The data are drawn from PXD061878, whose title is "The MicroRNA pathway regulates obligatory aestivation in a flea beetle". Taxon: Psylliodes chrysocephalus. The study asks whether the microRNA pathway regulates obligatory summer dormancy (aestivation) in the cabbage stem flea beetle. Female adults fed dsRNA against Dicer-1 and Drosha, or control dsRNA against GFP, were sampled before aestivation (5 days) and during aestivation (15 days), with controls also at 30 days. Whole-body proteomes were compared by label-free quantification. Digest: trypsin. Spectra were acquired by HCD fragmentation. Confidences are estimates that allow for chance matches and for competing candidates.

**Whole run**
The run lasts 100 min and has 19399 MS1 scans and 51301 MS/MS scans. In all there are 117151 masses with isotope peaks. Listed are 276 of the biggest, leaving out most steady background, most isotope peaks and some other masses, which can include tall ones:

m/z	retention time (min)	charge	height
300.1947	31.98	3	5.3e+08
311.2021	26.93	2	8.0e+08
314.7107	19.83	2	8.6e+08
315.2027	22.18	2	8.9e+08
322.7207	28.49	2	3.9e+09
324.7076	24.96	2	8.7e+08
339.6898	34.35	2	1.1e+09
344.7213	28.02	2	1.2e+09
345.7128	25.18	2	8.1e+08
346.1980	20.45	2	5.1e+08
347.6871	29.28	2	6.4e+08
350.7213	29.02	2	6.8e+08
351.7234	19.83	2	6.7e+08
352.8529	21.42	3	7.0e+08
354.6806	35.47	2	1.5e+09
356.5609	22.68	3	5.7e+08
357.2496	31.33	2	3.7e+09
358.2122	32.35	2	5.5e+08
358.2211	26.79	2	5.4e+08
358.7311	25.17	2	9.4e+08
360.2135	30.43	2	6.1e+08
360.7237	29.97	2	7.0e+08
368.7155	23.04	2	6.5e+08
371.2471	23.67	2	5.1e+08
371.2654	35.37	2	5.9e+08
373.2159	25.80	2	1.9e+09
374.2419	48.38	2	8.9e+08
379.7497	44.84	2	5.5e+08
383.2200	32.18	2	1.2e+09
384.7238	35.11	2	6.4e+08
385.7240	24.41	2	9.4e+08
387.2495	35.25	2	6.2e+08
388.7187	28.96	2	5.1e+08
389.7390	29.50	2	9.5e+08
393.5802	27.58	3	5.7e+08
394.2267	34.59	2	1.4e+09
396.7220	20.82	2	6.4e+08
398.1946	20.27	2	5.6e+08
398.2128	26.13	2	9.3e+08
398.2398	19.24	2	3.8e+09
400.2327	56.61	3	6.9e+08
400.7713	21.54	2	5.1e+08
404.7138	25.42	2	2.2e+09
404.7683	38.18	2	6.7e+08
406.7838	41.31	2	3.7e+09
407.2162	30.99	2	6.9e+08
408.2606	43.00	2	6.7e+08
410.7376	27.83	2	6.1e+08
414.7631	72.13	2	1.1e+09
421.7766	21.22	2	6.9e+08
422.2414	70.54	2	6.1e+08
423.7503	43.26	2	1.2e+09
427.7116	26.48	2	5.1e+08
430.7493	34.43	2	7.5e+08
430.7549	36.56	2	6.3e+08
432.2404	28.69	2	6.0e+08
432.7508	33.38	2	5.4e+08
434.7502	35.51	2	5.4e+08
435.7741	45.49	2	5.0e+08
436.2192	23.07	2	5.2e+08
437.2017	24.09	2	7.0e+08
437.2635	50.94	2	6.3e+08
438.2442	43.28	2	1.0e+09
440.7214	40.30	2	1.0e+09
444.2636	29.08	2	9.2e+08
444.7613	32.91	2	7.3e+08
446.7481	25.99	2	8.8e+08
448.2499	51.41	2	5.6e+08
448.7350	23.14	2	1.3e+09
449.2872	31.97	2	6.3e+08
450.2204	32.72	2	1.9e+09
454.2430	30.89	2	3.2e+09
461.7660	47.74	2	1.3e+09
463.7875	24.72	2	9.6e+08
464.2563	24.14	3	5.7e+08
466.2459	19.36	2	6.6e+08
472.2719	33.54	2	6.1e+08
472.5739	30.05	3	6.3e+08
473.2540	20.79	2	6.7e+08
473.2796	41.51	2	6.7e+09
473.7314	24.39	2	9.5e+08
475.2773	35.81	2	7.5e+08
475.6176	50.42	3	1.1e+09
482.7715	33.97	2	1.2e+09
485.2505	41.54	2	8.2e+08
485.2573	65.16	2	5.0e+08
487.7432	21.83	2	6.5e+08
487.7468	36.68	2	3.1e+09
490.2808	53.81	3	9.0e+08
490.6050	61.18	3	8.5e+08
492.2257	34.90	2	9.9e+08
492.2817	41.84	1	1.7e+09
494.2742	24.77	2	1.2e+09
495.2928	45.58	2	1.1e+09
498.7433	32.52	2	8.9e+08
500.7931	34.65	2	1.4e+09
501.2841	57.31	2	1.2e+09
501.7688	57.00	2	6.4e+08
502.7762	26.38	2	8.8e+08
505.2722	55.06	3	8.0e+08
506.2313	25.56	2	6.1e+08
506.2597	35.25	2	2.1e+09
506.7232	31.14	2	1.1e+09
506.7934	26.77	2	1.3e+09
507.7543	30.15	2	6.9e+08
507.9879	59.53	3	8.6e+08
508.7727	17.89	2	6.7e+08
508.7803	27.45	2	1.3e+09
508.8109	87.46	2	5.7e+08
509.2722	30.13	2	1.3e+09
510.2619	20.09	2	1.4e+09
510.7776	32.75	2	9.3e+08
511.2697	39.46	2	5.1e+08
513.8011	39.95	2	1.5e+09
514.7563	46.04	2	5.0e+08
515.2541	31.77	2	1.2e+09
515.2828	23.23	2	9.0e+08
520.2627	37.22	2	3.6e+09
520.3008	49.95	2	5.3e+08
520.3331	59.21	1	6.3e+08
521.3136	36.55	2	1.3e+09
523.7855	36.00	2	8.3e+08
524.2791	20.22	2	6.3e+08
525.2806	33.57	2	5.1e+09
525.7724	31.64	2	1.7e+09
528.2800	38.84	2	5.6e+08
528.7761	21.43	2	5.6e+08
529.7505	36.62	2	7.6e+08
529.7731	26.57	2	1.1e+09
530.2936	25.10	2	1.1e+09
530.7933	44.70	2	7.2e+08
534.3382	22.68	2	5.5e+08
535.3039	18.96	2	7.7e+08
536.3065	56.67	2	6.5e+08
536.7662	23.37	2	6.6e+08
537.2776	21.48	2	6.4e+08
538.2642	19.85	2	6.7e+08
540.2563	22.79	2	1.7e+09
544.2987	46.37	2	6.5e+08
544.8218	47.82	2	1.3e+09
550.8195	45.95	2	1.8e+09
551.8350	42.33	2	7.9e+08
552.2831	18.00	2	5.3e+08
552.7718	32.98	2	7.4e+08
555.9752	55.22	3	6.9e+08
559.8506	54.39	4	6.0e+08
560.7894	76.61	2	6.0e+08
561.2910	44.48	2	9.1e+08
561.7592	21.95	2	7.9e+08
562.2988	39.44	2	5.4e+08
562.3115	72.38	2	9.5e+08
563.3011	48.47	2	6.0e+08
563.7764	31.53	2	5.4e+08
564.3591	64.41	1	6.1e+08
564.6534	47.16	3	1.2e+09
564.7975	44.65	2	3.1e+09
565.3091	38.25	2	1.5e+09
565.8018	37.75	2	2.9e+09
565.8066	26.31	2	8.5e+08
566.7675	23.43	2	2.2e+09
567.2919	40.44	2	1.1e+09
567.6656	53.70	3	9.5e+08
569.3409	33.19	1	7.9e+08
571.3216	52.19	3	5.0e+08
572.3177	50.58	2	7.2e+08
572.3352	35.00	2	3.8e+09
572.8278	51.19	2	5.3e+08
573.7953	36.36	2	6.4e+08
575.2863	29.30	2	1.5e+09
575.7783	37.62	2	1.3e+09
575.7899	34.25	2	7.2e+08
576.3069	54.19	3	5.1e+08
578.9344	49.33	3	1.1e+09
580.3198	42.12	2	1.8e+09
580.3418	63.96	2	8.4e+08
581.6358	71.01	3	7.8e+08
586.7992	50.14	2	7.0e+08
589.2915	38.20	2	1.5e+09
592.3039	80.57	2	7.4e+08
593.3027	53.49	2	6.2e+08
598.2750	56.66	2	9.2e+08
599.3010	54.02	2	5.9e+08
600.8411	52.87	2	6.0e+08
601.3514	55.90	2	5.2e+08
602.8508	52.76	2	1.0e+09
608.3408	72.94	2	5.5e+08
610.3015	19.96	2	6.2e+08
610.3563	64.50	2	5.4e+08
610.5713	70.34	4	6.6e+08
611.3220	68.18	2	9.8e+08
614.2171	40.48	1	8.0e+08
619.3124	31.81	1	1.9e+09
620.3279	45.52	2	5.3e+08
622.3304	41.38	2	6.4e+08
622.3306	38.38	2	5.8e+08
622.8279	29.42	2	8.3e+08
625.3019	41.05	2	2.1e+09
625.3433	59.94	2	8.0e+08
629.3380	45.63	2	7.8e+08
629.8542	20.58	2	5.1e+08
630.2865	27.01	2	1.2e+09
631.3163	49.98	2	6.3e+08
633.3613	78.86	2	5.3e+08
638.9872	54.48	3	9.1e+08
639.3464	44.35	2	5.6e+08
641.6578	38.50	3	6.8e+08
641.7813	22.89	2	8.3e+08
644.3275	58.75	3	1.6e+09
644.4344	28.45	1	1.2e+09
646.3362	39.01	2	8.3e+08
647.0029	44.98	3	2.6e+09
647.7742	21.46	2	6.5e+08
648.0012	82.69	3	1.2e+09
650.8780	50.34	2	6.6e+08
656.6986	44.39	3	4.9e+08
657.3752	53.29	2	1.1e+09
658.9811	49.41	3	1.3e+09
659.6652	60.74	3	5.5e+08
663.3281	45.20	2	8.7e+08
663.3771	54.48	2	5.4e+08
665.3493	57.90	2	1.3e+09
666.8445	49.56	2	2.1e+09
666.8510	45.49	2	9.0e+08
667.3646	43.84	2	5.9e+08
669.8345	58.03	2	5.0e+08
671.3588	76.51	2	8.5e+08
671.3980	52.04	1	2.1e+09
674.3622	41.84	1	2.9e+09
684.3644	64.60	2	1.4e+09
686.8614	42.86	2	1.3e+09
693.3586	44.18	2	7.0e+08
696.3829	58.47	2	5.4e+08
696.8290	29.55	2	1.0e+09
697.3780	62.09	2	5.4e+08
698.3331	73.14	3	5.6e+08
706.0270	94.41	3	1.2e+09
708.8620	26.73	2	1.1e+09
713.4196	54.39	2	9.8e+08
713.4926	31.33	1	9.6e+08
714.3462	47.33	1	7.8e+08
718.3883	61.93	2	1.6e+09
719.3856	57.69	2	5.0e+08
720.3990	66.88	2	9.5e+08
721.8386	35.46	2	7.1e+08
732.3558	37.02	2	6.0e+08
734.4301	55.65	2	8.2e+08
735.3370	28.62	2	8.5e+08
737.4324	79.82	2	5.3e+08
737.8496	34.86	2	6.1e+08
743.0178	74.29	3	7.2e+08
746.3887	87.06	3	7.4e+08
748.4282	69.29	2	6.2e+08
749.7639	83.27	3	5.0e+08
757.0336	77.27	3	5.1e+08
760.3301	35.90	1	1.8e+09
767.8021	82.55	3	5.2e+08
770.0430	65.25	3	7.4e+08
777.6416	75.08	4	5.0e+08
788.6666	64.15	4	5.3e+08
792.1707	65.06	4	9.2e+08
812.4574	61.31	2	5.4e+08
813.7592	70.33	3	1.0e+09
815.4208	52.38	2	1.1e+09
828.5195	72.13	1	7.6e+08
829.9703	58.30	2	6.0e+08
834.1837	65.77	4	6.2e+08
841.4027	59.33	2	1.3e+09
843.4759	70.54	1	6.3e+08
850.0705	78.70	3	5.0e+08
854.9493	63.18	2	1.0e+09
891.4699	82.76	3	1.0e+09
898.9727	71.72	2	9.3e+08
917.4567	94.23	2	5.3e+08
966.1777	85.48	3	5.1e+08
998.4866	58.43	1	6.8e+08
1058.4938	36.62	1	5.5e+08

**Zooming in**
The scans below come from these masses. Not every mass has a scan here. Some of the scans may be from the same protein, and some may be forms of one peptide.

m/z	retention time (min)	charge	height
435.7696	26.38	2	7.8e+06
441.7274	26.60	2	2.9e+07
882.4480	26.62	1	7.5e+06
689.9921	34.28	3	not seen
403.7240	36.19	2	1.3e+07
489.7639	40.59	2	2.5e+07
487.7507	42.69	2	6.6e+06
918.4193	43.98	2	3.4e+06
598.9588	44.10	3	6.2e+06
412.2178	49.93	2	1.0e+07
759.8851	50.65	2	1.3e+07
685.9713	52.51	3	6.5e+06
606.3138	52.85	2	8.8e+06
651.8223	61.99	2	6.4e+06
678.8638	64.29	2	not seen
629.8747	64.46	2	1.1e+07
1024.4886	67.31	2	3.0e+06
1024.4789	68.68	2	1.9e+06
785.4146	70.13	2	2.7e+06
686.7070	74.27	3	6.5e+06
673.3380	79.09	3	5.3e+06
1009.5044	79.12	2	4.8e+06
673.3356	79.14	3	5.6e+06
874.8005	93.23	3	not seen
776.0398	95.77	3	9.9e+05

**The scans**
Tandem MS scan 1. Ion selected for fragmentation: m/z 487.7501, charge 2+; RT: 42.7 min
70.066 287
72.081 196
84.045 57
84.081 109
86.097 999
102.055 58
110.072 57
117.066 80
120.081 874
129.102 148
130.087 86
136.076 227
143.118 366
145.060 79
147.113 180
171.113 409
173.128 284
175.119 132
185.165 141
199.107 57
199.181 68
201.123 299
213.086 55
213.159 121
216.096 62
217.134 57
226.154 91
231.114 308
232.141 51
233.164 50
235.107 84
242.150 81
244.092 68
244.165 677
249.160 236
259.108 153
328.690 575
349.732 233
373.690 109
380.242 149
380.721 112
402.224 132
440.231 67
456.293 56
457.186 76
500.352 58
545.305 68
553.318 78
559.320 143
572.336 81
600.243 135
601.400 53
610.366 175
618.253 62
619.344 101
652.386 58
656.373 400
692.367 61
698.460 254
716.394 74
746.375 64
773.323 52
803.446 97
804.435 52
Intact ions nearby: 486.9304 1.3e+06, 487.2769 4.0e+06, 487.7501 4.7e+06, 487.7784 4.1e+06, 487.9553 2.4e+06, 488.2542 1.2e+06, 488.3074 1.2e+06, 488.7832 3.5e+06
Candidate: [Acetyl]-M[Oxidation]VNNTIPK
Reliability: 0.50
Could also be: something unlisted (0.50)
Source protein: Dual specificity phosphatase catalytic domain-containing protein (PSYICH_LOCUS5884, A0A9P0G9I8), if the peptide is right
Fragment matches:
147.113	y1
244.165	y2
572.336	y5
618.253	b5
129.102	y1-H2O
130.087	y1-NH3
226.154	y2-H2O
600.243	b5-H2O
70.066	immonium P
72.081	immonium V
84.081	immonium K-NH3
86.097	immonium L/I

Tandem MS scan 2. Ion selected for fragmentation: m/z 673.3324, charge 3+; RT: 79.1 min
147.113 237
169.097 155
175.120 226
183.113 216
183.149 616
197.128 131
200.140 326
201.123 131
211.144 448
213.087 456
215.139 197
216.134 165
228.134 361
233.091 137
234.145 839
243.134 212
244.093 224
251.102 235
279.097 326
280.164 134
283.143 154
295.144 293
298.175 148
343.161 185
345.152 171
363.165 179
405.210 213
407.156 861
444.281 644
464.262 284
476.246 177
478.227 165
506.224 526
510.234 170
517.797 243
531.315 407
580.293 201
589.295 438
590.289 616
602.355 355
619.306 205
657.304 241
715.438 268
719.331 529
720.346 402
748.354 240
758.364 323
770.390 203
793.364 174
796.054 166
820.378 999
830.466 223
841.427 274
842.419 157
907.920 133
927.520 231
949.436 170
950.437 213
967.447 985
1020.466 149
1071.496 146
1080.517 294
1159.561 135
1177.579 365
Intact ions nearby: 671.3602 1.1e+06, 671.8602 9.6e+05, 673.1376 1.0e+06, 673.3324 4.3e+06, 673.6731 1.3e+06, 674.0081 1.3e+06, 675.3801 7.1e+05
Candidate: FSQFFIAPLFTENATER
Reliability: 0.90
Source protein: Insulin-degrading enzyme (PSYICH_LOCUS4806, A0A9P0CLR2)
Fragment matches:
175.120	y1
405.210	y3
476.246	y4
590.289	y5
719.331	y6
820.378	y7
967.447	y8
1177.579	y10
589.295	y10++
363.165	b3
510.234	b4
657.304	b5
770.390	b6
841.427	b7
949.436	y8-H2O
1159.561	y10-H2O
580.293	y10-H2O++
345.152	b3-H2O

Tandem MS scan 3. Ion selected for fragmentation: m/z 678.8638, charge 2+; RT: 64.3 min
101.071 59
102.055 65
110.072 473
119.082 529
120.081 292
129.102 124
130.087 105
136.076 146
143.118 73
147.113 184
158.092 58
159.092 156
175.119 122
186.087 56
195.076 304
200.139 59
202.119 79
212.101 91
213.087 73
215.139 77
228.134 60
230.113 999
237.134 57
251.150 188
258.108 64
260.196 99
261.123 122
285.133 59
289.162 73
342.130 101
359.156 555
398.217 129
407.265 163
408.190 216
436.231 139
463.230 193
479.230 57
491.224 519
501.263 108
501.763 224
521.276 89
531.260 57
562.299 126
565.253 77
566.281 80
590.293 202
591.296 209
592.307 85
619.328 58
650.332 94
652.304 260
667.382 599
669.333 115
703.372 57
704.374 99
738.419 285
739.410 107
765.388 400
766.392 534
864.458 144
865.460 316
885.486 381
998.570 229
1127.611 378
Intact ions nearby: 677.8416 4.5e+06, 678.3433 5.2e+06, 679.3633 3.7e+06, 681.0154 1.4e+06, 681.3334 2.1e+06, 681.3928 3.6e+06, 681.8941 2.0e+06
Candidate: TQELFAPYFLK
Reliability: 0.99
Source protein: Fatty acyl-CoA reductase (PSYICH_LOCUS10448, A0A9P0D440)
Fragment matches:
147.113	y1
260.196	y2
407.265	y3
667.382	y5
738.419	y6
885.486	y7
998.570	y8
1127.611	y9
230.113	b2
359.156	b3
129.102	y1-H2O
130.087	y1-NH3
619.328	y10-H2O++
212.101	b2-H2O
213.087	b2-NH3
342.130	b3-NH3
202.119	a2
408.190	int. PYF
479.230	int. FAPY
521.276	int. PYFL
101.071	immonium Q
102.055	immonium E
120.081	immonium F
136.076	immonium Y

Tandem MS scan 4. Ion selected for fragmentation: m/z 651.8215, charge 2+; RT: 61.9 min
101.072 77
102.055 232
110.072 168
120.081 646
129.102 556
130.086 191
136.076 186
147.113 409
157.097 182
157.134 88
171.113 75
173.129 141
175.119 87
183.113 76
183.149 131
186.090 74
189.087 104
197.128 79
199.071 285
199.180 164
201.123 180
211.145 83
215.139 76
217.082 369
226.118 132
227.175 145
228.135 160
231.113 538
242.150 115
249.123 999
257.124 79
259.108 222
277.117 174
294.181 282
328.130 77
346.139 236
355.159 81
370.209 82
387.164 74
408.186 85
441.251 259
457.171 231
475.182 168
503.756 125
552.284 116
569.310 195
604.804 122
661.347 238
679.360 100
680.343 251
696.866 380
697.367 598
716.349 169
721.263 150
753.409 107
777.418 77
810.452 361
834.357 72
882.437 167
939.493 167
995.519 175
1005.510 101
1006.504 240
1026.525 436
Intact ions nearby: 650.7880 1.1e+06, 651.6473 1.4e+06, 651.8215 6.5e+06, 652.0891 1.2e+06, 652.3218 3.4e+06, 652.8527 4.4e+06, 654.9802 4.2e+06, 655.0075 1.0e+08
Candidate: EFSEIQQFFK
Reliability: 0.99
Source protein: Fatty acyl-CoA reductase (PSYICH_LOCUS10448, A0A9P0D440)
Fragment matches:
147.113	y1
294.181	y2
441.251	y3
569.310	y4
697.367	y5
810.452	y6
939.493	y7
1026.525	y8
277.117	b2
129.102	y1-H2O
130.086	y1-NH3
552.284	y4-NH3
680.343	y5-NH3
259.108	b2-H2O
346.139	b3-H2O
475.182	b4-H2O
102.055	a1
249.123	a2
189.087	int. SE-CO
199.071	int. SE-H2O
217.082	int. SE
242.150	int. IQ
257.124	int. QQ
370.209	int. IQQ
101.072	immonium Q
120.081	immonium F

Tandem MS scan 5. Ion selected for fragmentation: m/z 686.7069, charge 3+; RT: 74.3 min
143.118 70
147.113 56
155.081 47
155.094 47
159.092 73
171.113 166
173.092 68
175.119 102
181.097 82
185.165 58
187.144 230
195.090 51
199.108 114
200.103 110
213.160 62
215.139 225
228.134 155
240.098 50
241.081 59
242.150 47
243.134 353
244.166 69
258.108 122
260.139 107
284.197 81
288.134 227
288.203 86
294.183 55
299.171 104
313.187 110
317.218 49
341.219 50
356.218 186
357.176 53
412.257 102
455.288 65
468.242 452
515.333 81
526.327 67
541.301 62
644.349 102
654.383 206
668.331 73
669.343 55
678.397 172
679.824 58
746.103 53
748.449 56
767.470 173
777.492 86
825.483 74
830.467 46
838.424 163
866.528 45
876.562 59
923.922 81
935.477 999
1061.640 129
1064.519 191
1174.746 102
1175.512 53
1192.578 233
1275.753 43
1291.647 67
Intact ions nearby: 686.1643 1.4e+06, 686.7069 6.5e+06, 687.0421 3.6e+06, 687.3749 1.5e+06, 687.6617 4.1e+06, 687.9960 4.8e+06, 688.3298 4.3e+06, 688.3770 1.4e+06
Candidate: LELVAQIVQEPC[Carbamidomethyl]YNILR
Reliability: 0.99
Source protein: Insulin-degrading enzyme (PSYICH_LOCUS4806, A0A9P0CLR2)
Fragment matches:
175.119	y1
288.203	y2
515.333	y4
678.397	y5
838.424	y6
935.477	y7
468.242	y7++
1064.519	y8
1192.578	y9
1291.647	y10
243.134	b2
356.218	b3
455.288	b4
526.327	b5
654.383	b6
767.470	b7
866.528	b8
215.139	a2
143.118	int. VA-CO
171.113	int. VA
185.165	int. LV-CO
200.103	int. AQ
213.160	int. LV
228.134	int. VQ
240.098	int. QE-H2O
242.150	int. QI
258.108	int. QE
284.197	int. LVA
299.171	int. VAQ
313.187	int. AQI
341.219	int. QIV
357.176	int. VQE
412.257	int. LVAQ

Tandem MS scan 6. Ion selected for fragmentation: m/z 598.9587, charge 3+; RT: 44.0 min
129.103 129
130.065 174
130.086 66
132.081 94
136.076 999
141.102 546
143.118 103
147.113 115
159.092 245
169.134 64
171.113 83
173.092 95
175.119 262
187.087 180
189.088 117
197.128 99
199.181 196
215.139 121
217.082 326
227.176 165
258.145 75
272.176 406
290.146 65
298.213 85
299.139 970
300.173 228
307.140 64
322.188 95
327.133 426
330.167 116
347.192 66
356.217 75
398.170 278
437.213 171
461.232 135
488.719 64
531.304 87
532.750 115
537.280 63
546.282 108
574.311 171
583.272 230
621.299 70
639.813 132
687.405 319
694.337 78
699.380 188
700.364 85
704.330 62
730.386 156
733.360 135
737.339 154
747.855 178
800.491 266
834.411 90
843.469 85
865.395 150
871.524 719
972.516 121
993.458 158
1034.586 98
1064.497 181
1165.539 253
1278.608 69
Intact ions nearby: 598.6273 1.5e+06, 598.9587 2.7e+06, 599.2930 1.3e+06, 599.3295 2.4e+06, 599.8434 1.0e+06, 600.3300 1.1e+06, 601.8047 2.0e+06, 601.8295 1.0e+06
Candidate: LWSEITAQQYHFDR via the M+1 peak
Reliability: 0.99
Source protein: Insulin-degrading enzyme (PSYICH_LOCUS4806, A0A9P0CLR2)
Fragment matches:
175.119	y1
290.146	y2
437.213	y3
737.339	y5
865.395	y6
993.458	y7
1064.497	y8
532.750	y8++
1165.539	y9
583.272	y9++
1278.608	y10
639.813	y10++
704.330	y11++
747.855	y12++
300.173	b2
730.386	b6
488.719	y7-NH3++
272.176	a2
330.167	int. SEI
136.076	immonium Y
159.092	immonium W

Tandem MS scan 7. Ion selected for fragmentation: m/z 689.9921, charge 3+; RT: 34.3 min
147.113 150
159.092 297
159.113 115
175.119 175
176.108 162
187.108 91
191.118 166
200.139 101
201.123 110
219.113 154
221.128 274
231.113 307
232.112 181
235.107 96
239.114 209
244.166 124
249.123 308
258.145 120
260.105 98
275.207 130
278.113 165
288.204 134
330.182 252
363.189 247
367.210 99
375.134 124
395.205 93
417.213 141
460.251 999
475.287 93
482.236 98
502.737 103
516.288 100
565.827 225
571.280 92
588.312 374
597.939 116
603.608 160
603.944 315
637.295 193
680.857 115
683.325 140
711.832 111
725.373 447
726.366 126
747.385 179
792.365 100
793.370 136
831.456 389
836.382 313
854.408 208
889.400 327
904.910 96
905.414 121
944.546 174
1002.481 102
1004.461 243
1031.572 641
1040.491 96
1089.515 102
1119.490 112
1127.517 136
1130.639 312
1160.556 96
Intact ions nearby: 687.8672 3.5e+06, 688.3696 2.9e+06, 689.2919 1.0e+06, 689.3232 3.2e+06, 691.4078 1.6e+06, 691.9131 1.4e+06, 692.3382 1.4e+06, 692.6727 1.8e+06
Candidate: GVTHSYFFSWEHQPTSR via the M+2 peak
Reliability: 0.99
Source protein: C-type lectin domain-containing protein (PSYICH_LOCUS5794, A0A9P0G7C8)
Fragment matches:
175.119	y1
460.251	y4
588.312	y5
725.373	y6
363.189	y6++
854.408	y7
1040.491	y8
1127.517	y9
836.382	y13++
904.910	y14++
603.608	y14+++
637.295	y15+++
258.145	b3
395.205	b4
482.236	b5
792.365	b7
571.280	y5-NH3
367.210	a4
683.325	p-H2O+++
159.092	immonium W
603.944	y14+++ M+1
793.370	b7 M+1
905.414	y14++ M+1

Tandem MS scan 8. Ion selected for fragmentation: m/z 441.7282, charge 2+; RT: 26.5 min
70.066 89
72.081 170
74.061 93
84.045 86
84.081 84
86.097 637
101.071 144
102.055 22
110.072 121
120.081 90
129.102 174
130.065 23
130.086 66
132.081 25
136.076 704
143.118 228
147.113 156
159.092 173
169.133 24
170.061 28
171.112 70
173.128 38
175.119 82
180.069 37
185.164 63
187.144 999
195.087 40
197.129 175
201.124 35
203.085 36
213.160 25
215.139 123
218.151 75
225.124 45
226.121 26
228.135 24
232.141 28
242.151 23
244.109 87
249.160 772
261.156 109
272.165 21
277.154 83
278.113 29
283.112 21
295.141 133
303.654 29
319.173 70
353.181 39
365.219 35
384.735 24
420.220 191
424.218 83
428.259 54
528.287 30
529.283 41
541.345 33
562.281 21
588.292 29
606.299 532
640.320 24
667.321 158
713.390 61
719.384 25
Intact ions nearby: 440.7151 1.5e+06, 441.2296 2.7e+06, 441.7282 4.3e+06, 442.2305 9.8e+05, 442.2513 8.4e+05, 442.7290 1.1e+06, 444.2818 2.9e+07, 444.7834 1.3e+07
Candidate: YIWTSGR
Reliability: 0.99
Source protein: C-type lectin domain-containing protein (PSYICH_LOCUS5794, A0A9P0G7C8)
Fragment matches:
175.119	y1
232.141	y2
319.173	y3
420.220	y4
606.299	y5
303.654	y5++
719.384	y6
277.154	b2
588.292	y5-H2O
295.141	y5-NH3++
249.160	a2
74.061	immonium T
86.097	immonium L/I
136.076	immonium Y
159.092	immonium W

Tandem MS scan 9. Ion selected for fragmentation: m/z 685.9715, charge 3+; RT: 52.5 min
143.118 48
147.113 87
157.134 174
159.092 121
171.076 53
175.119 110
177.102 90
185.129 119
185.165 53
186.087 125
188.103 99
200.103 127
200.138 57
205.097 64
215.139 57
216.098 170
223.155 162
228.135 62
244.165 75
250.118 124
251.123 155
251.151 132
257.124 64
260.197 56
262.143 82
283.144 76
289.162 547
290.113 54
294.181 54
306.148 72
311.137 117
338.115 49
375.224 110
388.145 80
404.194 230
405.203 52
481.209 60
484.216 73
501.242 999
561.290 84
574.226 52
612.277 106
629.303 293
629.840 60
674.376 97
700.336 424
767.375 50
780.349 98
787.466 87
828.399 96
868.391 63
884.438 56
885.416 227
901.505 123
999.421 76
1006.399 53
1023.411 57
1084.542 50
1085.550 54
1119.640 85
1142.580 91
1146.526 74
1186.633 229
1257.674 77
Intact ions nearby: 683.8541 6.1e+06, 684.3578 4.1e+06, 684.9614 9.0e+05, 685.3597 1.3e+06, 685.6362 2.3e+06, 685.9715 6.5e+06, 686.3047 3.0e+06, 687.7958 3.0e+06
Candidate: NTGDWSFTGGFGQAQPDNR via the M+1 peak
Reliability: 0.99
Source protein: C-type lectin domain-containing protein (PSYICH_LOCUS5794, A0A9P0G7C8)
Fragment matches:
175.119	y1
289.162	y2
404.194	y3
501.242	y4
251.123	y4++
629.303	y5
700.336	y6
828.399	y7
885.416	y8
1146.526	y11
216.098	b2
388.145	b4
574.226	b5
1023.411	b10
484.216	y4-NH3
612.277	y5-NH3
306.148	y5-H2O++
868.391	y8-NH3
1006.399	b10-NH3
188.103	a2
177.102	int. GF-CO
186.087	int. GQ
200.103	int. QA
205.097	int. GF
257.124	int. GQA
159.092	immonium W

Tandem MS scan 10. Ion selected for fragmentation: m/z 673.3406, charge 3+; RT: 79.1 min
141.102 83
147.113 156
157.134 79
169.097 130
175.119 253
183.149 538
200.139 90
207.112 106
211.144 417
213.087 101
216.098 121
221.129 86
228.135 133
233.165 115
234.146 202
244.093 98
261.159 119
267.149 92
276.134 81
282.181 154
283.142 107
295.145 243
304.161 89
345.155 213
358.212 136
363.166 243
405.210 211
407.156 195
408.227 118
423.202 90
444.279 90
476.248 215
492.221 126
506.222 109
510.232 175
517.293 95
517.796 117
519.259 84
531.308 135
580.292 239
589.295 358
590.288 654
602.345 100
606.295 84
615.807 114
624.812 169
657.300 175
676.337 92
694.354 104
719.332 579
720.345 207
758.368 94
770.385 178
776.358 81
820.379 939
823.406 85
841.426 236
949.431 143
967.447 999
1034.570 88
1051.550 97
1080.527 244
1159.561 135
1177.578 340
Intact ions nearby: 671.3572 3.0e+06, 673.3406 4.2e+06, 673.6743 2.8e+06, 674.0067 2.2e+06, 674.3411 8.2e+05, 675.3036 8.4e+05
Same precursor as scan 2 and at about the same time. Shared peaks include scan 2's y3, y4, y5, y6, y7, y8, y10 and y10++.
Candidate: FSQFFIAPLFTENATER
Reliability: 0.99
Source protein: Insulin-degrading enzyme (PSYICH_LOCUS4806, A0A9P0CLR2)
Fragment matches:
175.119	y1
304.161	y2
405.210	y3
476.248	y4
590.288	y5
719.332	y6
820.379	y7
967.447	y8
1080.527	y9
1177.578	y10
589.295	y10++
624.812	y11++
363.166	b3
510.232	b4
657.300	b5
770.385	b6
841.426	b7
1051.550	b9
949.431	y8-H2O
1159.561	y10-H2O
580.292	y10-H2O++
615.807	y11-H2O++
345.155	b3-H2O
492.221	b4-H2O
823.406	b7-H2O
207.112	a2
141.102	int. AP-CO
169.097	int. AP
183.149	int. PL-CO
211.144	int. PL
216.098	int. SQ
233.165	int. FI-CO
244.093	int. EN
261.159	int. FI
267.149	int. FF-CO
276.134	int. QF
282.181	int. IAP
295.145	int. FF
358.212	int. PLF
408.227	int. FFI
423.202	int. QFF

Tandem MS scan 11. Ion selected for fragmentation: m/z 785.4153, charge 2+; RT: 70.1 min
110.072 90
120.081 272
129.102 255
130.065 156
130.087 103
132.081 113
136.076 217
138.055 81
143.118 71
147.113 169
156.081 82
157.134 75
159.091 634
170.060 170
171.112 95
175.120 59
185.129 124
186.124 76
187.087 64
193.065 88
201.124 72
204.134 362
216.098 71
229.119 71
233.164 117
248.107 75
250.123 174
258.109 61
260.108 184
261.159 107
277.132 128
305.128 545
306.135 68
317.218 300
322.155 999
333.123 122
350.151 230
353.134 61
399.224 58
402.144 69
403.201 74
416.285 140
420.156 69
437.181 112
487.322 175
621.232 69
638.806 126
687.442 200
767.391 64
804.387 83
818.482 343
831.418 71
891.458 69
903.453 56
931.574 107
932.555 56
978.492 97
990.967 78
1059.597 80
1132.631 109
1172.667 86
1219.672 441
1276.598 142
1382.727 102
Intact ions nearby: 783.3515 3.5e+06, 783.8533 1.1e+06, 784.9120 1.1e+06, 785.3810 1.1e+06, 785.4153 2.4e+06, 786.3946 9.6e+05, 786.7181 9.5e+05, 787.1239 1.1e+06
Candidate: WYSSNIMSLAVLGK via the M+1 peak
Reliability: 0.99
Source protein: Insulin-degrading enzyme (PSYICH_LOCUS4806, A0A9P0CLR2)
Fragment matches:
147.113	y1
204.134	y2
317.218	y3
416.285	y4
487.322	y5
687.442	y7
818.482	y8
931.574	y9
1132.631	y11
1219.672	y12
1382.727	y13
350.151	b2
437.181	b3
129.102	y1-H2O
130.087	y1-NH3
186.124	y2-H2O
621.232	b5-NH3
322.155	a2
143.118	int. AV-CO
157.134	int. LA-CO
171.112	int. AV
185.129	int. LA
201.124	int. SL
403.201	int. MSLA
136.076	immonium Y
159.091	immonium W

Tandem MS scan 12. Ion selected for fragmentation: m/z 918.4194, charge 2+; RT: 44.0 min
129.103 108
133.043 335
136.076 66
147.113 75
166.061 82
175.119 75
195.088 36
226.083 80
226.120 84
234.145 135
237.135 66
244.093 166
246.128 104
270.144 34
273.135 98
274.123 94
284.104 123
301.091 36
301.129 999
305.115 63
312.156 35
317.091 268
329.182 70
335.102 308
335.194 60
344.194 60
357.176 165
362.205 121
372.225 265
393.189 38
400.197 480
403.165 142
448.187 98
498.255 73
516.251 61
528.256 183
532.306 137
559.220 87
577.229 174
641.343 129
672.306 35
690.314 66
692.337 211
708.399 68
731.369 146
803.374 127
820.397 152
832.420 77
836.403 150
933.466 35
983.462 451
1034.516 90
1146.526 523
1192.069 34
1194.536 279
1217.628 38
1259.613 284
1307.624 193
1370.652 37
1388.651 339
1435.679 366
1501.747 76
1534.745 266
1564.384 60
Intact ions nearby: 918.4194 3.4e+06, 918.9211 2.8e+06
Candidate: SSC[Carbamidomethyl]IELYYQC[Carbamidomethyl]GLQSK
Reliability: 0.99
Source protein: Insulin-degrading enzyme (PSYICH_LOCUS4806, A0A9P0CLR2)
Fragment matches:
147.113	y1
234.145	y2
362.205	y3
532.306	y5
692.337	y6
820.397	y7
983.462	y8
1146.526	y9
1259.613	y10
1388.651	y11
1501.747	y12
335.102	b3
448.187	b4
577.229	b5
690.314	b6
129.103	y1-H2O
344.194	y3-H2O
803.374	y7-NH3
1370.652	y11-H2O
317.091	b3-H2O
559.220	b5-H2O
672.306	b6-H2O
329.182	int. LQS
403.165	int. C[Carbamidomethyl]IE
516.251	int. C[Carbamidomethyl]IEL
133.043	immonium C(cam)
136.076	immonium Y

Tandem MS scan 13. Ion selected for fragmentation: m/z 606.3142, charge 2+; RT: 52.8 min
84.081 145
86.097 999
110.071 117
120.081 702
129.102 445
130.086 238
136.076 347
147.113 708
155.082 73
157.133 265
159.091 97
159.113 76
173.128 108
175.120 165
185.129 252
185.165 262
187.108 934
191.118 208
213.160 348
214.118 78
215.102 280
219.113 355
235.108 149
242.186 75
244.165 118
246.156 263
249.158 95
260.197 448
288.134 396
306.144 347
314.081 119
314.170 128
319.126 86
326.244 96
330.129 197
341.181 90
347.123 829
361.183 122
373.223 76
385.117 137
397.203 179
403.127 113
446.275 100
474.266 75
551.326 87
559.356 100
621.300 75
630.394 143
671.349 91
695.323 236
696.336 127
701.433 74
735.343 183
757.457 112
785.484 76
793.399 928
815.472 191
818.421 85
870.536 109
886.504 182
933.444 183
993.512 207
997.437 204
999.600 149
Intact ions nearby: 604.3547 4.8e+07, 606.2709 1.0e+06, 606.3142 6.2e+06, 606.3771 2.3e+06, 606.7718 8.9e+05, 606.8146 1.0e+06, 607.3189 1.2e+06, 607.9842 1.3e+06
Candidate: FASLPFGYGPR
Reliability: 0.99
Source protein: Cytochrome P450 (PSYICH_LOCUS8251, A0A9P0CSM1)
Fragment matches:
175.120	y1
793.399	y7
397.203	y7++
993.512	y9
219.113	b2
306.144	b3
288.134	b3-H2O
191.118	a2
86.097	immonium L/I
120.081	immonium F
136.076	immonium Y
Looks chimeric with: VLLANAAISALR (2+, m/z 606.38): b2 213.160, b3 326.244, y4 446.275, y5 559.356, y6 630.394, y7 701.433, y8 815.472, y9 886.504, y10 999.600

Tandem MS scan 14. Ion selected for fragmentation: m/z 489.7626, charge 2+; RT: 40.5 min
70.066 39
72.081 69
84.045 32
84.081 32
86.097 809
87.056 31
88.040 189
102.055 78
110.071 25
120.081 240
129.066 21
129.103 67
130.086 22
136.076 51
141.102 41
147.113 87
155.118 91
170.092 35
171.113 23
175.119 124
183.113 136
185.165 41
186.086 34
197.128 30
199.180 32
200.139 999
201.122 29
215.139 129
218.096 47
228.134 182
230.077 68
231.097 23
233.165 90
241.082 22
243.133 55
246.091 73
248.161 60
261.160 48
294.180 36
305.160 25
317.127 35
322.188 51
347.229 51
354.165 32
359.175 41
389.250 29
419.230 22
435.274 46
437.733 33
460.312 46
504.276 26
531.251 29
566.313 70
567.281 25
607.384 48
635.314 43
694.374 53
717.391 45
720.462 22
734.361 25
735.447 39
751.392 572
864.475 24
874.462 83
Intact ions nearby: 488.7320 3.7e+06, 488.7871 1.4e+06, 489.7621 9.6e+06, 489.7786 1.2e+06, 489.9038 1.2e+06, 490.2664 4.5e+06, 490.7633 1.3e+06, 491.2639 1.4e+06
Candidate: NIGQMIFR
Reliability: 0.99
Source protein: Insulin-degrading enzyme (PSYICH_LOCUS4806, A0A9P0CLR2)
Fragment matches:
175.119	y1
322.188	y2
435.274	y3
566.313	y4
694.374	y5
751.392	y6
864.475	y7
228.134	b2
305.160	y2-NH3
734.361	y6-NH3
87.056	a1
200.139	a2
171.113	int. IG
186.086	int. GQ
233.165	int. IF-CO
261.160	int. IF
317.127	int. GQM
84.045	immonium Q-NH3
86.097	immonium L/I
120.081	immonium F

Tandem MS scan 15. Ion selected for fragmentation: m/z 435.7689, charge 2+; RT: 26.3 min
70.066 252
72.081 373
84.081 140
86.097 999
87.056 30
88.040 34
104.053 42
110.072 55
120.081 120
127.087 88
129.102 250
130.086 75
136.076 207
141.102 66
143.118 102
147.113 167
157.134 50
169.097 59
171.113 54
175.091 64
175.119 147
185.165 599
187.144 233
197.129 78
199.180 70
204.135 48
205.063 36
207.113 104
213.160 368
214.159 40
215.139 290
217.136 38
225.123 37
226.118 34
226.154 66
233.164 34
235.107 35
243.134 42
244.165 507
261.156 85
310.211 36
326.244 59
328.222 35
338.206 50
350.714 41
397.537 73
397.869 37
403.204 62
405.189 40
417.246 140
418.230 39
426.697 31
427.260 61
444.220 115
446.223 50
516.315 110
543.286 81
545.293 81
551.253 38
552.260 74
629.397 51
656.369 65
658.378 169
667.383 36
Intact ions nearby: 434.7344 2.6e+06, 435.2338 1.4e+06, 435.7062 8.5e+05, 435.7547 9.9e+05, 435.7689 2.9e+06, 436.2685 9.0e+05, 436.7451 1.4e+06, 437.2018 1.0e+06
Candidate: VLLVSDPK
Reliability: 0.99
Source protein: Insulin-degrading enzyme (PSYICH_LOCUS4806, A0A9P0CLR2)
Fragment matches:
147.113	y1
244.165	y2
446.223	y4
545.293	y5
658.378	y6
213.160	b2
326.244	b3
129.102	y1-H2O
130.086	y1-NH3
226.154	y2-H2O
185.165	a2
427.260	p-NH3++
70.066	immonium P
72.081	immonium V
84.081	immonium K-NH3
86.097	immonium L/I
88.040	immonium D

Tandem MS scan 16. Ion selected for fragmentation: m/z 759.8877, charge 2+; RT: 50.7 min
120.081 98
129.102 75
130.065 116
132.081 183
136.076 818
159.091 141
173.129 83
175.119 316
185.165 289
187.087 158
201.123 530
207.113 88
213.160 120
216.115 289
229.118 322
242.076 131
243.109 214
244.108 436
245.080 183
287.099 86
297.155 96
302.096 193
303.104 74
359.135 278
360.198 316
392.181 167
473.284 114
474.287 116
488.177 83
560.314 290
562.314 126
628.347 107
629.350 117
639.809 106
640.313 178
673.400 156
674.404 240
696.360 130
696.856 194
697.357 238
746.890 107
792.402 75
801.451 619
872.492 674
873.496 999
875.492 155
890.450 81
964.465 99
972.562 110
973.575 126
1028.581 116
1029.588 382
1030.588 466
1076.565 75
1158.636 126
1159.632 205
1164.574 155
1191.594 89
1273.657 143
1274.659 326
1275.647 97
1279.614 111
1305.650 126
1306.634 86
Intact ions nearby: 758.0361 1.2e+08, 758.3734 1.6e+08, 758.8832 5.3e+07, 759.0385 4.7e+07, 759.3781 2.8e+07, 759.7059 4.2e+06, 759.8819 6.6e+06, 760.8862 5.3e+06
Candidate: GWDEGVAQLSIGQR via the M+3 peak
Reliability: 0.99
Source protein: peptidylprolyl isomerase (PSYICH_LOCUS14535, A0A9P0DBT2)
Fragment matches:
175.119	y1
360.198	y3
473.284	y4
560.314	y5
673.400	y6
801.451	y7
872.492	y8
1028.581	y10
244.108	b2
359.135	b3
488.177	b4
216.115	a2
302.096	int. DEG
159.091	immonium W
674.404	y6 M+1
873.496	y8 M+1
1029.588	y10 M+1
1030.588	y10 M+2

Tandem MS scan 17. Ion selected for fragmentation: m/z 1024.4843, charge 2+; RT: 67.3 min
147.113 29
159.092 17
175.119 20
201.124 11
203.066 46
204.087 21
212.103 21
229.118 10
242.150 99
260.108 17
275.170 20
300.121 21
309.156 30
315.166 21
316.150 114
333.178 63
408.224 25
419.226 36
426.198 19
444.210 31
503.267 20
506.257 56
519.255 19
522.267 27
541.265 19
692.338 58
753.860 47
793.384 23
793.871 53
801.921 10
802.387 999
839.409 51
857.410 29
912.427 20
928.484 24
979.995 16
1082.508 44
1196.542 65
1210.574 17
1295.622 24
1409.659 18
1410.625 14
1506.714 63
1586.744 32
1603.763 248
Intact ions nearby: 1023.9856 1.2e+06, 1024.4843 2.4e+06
Candidate: SDLQPPNVNGWFWSGSGAK via the M+1 peak
Reliability: 0.99
Source protein: C-type lectin domain-containing protein (PSYICH_LOCUS5794, A0A9P0G7C8)
Fragment matches:
147.113	y1
275.170	y3
419.226	y5
506.257	y6
692.338	y7
839.409	y8
1082.508	y10
1196.542	y11
1295.622	y12
1409.659	y13
1506.714	y14
753.860	y14++
1603.763	y15
802.387	y15++
203.066	b2
316.150	b3
444.210	b4
541.265	b5
201.124	y2-NH3
1586.744	y15-NH3
793.384	y15-H2O++
793.871	y15-NH3++
857.410	y16-H2O++
426.198	b4-H2O
212.103	int. PN
229.118	int. DL
242.150	int. LQ
309.156	int. PPN
408.224	int. PPNV
522.267	int. PPNVN
159.092	immonium W

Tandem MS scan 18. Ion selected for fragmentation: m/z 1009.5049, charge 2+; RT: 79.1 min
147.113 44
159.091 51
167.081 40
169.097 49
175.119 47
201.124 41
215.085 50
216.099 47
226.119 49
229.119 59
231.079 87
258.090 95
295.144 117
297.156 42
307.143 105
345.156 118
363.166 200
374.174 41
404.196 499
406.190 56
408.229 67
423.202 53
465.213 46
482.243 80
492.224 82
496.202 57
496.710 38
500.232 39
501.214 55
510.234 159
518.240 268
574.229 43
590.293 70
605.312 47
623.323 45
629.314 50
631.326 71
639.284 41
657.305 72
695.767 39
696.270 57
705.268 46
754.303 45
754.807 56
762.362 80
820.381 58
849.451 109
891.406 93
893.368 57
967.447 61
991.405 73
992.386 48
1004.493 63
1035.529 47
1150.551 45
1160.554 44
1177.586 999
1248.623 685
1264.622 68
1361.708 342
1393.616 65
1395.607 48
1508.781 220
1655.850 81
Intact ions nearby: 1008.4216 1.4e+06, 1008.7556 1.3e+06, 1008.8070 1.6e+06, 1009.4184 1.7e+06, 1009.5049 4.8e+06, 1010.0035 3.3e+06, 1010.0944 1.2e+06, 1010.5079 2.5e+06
The same neutral mass as scan 10, at another charge and at about the same time. Recurring here: that scan's b3, b4, b5, y1, y5, y7, y8 and y10.
Candidate: FSQFFIAPLFTENATER
Reliability: 0.99
Source protein: Insulin-degrading enzyme (PSYICH_LOCUS4806, A0A9P0CLR2)
Fragment matches:
175.119	y1
590.293	y5
820.381	y7
967.447	y8
1177.586	y10
1248.623	y11
1361.708	y12
1508.781	y13
1655.850	y14
363.166	b3
510.234	b4
657.305	b5
1160.554	y10-NH3
345.156	b3-H2O
492.224	b4-H2O
482.243	a4
629.314	a5
169.097	int. AP
216.099	int. SQ
295.144	int. FF
408.229	int. FFI
423.202	int. QFF

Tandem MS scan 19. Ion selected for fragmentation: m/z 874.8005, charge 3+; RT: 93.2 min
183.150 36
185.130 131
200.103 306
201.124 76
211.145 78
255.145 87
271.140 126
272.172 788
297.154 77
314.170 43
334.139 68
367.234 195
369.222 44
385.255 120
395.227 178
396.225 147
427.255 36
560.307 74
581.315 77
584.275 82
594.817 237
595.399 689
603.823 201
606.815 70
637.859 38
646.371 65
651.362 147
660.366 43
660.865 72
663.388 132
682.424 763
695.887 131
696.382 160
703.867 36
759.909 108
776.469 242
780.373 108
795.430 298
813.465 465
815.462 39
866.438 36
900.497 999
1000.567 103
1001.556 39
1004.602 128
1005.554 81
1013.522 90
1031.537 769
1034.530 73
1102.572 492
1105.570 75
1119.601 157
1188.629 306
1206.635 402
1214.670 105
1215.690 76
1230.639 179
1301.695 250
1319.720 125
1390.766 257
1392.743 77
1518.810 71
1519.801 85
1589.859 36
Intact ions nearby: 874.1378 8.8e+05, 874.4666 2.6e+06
Candidate: ALELVHIVEDSLAQAMSMSPLLPR via the M+2 peak
Reliability: 0.99
Source protein: Insulin-degrading enzyme (PSYICH_LOCUS4806, A0A9P0CLR2)
Fragment matches:
272.172	y2
385.255	y3
595.399	y5
682.424	y6
813.465	y7
900.497	y8
1031.537	y9
1102.572	y10
1230.639	y11
185.130	b2
314.170	b3
427.255	b4
663.388	b6
776.469	b7
1119.601	b10
560.307	b10++
1206.635	b11
603.823	b11++
1319.720	b12
660.366	b12++
1390.766	b13
695.887	b13++
1518.810	b14
759.909	b14++
1589.859	b15
795.430	b15++
255.145	y2-NH3
606.815	y11-H2O++
1188.629	b11-H2O
594.817	b11-H2O++
651.362	b12-H2O++
183.150	int. PL-CO
200.103	int. AQ
201.124	int. SL
211.145	int. PL
271.140	int. AQA
660.865	b12++ M+1

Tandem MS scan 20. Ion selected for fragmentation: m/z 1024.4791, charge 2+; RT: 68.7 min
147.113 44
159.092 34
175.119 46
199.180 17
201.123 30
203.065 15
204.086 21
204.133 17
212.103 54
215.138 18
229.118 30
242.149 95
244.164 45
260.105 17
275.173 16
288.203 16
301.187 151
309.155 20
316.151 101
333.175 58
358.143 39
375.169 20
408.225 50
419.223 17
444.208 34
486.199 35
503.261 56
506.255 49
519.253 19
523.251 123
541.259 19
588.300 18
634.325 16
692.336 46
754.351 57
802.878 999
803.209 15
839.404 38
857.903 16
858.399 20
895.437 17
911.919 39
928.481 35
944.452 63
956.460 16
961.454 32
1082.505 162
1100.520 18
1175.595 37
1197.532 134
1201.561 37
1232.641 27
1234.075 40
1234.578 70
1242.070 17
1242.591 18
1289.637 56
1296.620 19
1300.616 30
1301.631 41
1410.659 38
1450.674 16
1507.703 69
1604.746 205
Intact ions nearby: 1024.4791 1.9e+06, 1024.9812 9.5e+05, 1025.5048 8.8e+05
Candidate: SDLQPPNVN[Deamidated]GWFWSGSGAK
Reliability: 0.99
Source protein: C-type lectin domain-containing protein (PSYICH_LOCUS5794, A0A9P0G7C8)
Fragment matches:
147.113	y1
275.173	y3
419.223	y5
506.255	y6
692.336	y7
839.404	y8
1082.505	y10
1197.532	y11
1410.659	y13
1507.703	y14
754.351	y14++
1604.746	y15
802.878	y15++
203.065	b2
316.151	b3
444.208	b4
541.259	b5
201.123	y2-NH3
857.903	y16-H2O++
858.399	y16-NH3++
523.251	b5-H2O
212.103	int. PN
229.118	int. DL
242.149	int. LQ
309.155	int. PPN
408.225	int. PPNV
159.092	immonium W

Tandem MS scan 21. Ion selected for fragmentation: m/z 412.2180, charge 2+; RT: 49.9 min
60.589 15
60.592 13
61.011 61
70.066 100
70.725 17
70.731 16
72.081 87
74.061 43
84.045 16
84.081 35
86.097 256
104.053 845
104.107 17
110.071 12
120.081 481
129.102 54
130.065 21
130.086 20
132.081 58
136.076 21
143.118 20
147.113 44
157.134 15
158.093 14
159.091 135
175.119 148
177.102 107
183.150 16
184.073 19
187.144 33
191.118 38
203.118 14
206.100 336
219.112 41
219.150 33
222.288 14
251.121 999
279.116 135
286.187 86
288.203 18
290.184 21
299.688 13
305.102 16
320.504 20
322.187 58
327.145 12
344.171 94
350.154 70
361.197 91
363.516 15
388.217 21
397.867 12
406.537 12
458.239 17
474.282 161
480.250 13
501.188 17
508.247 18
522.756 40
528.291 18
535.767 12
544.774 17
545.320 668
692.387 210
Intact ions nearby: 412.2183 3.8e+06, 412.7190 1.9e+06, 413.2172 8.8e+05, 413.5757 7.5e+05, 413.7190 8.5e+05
Candidate: MFAGNKR
Reliability: 0.40
Could also be: something unlisted (0.60)
Source protein: RanBP2-type domain-containing protein (PSYICH_LOCUS1964, A0A9P0CBG9), if the peptide is right
Fragment matches:
175.119	y1
474.282	y4
545.320	y5
692.387	y6
279.116	b2
350.154	b3
158.093	y1-NH3
286.187	y2-NH3
528.291	y5-NH3
251.121	a2
191.118	int. FA-CO
219.112	int. FA
84.081	immonium K-NH3
104.053	immonium M
120.081	immonium F

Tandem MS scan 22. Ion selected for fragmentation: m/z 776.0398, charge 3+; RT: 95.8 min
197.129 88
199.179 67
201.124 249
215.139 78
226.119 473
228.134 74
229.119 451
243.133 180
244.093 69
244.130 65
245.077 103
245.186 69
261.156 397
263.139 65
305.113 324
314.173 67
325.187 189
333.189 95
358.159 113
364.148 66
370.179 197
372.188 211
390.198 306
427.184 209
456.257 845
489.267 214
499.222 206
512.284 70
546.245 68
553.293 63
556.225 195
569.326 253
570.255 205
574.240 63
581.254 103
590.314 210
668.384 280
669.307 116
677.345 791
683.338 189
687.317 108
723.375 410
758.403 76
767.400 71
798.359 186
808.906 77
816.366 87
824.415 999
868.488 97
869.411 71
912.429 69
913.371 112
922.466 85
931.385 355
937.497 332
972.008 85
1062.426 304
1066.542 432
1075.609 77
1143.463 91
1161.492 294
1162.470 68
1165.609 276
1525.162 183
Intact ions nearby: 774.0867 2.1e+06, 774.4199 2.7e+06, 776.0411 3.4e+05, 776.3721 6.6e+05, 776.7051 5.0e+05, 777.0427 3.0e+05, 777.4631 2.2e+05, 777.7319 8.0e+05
Candidate: ESLDELEDMVVELFSTVENK
Reliability: 0.99
Source protein: Insulin-degrading enzyme (PSYICH_LOCUS4806, A0A9P0CLR2)
Fragment matches:
261.156	y2
390.198	y3
489.267	y4
590.314	y5
677.345	y6
824.415	y7
937.497	y8
1066.542	y9
1165.609	y10
574.240	b5
687.317	b6
816.366	b7
931.385	b8
1062.426	b9
1161.492	b10
244.130	y2-NH3
372.188	y3-H2O
427.184	b4-H2O
556.225	b5-H2O
669.307	b6-H2O
913.371	b8-H2O
201.124	int. SL
215.139	int. EL-CO
229.119	int. LD
243.133	int. EL
244.093	int. EN
245.077	int. DE
358.159	int. LDE

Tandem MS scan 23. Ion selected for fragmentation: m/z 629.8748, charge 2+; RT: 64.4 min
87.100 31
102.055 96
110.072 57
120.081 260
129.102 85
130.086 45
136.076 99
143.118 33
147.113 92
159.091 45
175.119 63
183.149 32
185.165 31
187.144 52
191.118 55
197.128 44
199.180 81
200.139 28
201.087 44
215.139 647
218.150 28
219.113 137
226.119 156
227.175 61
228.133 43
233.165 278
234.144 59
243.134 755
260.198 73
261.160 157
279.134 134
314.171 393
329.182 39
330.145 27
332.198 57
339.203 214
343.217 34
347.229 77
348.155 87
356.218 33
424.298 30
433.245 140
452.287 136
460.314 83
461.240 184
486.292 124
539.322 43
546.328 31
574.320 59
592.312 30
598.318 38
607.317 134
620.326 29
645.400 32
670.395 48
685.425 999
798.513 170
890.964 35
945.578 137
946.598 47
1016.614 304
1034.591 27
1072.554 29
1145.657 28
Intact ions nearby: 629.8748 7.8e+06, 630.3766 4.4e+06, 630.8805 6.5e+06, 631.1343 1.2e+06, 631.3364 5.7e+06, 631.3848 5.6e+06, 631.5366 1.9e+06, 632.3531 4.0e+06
Candidate: LEAFIPQILSK
Reliability: 0.99
Source protein: Insulin-degrading enzyme (PSYICH_LOCUS4806, A0A9P0CLR2)
Fragment matches:
147.113	y1
234.144	y2
347.229	y3
460.314	y4
685.425	y6
343.217	y6++
798.513	y7
945.578	y8
1016.614	y9
1145.657	y10
243.134	b2
314.171	b3
461.240	b4
574.320	b5
129.102	y1-H2O
130.086	y1-NH3
215.139	a2
433.245	a4
546.328	a5
191.118	int. AF-CO
199.180	int. IL-CO
201.087	int. EA
219.113	int. AF
226.119	int. PQ
227.175	int. IL
233.165	int. FI-CO
261.160	int. FI
330.145	int. EAF-H2O
332.198	int. AFI
339.203	int. IPQ
348.155	int. EAF
452.287	int. IPQI
539.322	int. PQILS
102.055	immonium E
120.081	immonium F

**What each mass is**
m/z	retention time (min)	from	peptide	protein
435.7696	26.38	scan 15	VLLVSDPK	Insulin-degrading enzyme (A0A9P0CLR2)
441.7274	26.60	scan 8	YIWTSGR	C-type lectin domain-containing protein (A0A9P0G7C8)
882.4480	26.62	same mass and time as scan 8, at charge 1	YIWTSGR	C-type lectin domain-containing protein (A0A9P0G7C8)
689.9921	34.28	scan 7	GVTHSYFFSWEHQPTSR via the M+2 peak	C-type lectin domain-containing protein (A0A9P0G7C8)
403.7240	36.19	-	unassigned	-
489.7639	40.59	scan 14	NIGQMIFR	Insulin-degrading enzyme (A0A9P0CLR2)
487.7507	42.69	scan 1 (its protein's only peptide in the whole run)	[Acetyl]-M[Oxidation]VNNTIPK (uncertain)	Dual specificity phosphatase catalytic domain-containing protein (A0A9P0G9I8), if the peptide is right (rests on one peptide)
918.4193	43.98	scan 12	SSC[Carbamidomethyl]IELYYQC[Carbamidomethyl]GLQSK	Insulin-degrading enzyme (A0A9P0CLR2)
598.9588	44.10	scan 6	LWSEITAQQYHFDR via the M+1 peak	Insulin-degrading enzyme (A0A9P0CLR2)
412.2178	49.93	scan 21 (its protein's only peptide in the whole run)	MFAGNKR (only a guess)	RanBP2-type domain-containing protein (A0A9P0CBG9), if the peptide is right (rests on one peptide)
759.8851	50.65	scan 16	GWDEGVAQLSIGQR via the M+3 peak	peptidylprolyl isomerase (A0A9P0DBT2)
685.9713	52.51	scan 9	NTGDWSFTGGFGQAQPDNR via the M+1 peak	C-type lectin domain-containing protein (A0A9P0G7C8)
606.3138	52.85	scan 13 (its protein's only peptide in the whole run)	FASLPFGYGPR	Cytochrome P450 (A0A9P0CSM1) (rests on one peptide)
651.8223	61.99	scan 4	EFSEIQQFFK	Fatty acyl-CoA reductase (A0A9P0D440)
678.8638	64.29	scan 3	TQELFAPYFLK	Fatty acyl-CoA reductase (A0A9P0D440)
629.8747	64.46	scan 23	LEAFIPQILSK	Insulin-degrading enzyme (A0A9P0CLR2)
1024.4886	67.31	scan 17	SDLQPPNVNGWFWSGSGAK via the M+1 peak	C-type lectin domain-containing protein (A0A9P0G7C8)
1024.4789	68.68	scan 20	SDLQPPNVN[Deamidated]GWFWSGSGAK	C-type lectin domain-containing protein (A0A9P0G7C8)
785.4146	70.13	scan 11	WYSSNIMSLAVLGK via the M+1 peak	Insulin-degrading enzyme (A0A9P0CLR2)
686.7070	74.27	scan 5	LELVAQIVQEPC[Carbamidomethyl]YNILR	Insulin-degrading enzyme (A0A9P0CLR2)
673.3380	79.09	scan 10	FSQFFIAPLFTENATER	Insulin-degrading enzyme (A0A9P0CLR2)
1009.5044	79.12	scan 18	FSQFFIAPLFTENATER	Insulin-degrading enzyme (A0A9P0CLR2)
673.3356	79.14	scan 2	FSQFFIAPLFTENATER	Insulin-degrading enzyme (A0A9P0CLR2)
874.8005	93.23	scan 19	ALELVHIVEDSLAQAMSMSPLLPR via the M+2 peak	Insulin-degrading enzyme (A0A9P0CLR2)
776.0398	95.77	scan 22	ESLDELEDMVVELFSTVENK	Insulin-degrading enzyme (A0A9P0CLR2)

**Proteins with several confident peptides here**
- Scans 2, 5, 6, 10, 11, 12, 14, 15, 18, 19, 22 and 23: 10 peptides of Insulin-degrading enzyme (PSYICH_LOCUS4806, A0A9P0CLR2). These scans cover residues 81-88, 171-187, 254-287, 422-429, 718-728, 744-767, 794-808, 814-830 and 913-926 of its 1021 residues.
- Scans 3 and 4: 2 peptides of Fatty acyl-CoA reductase (PSYICH_LOCUS10448, A0A9P0D440). These scans cover residues 6-15 and 400-410 of its 505 residues.
- Scans 7, 8, 9, 17 and 20: 4 peptides of C-type lectin domain-containing protein (PSYICH_LOCUS5794, A0A9P0G7C8). These scans cover residues 43-59, 101-107, 117-135 and 143-161 of its 217 residues.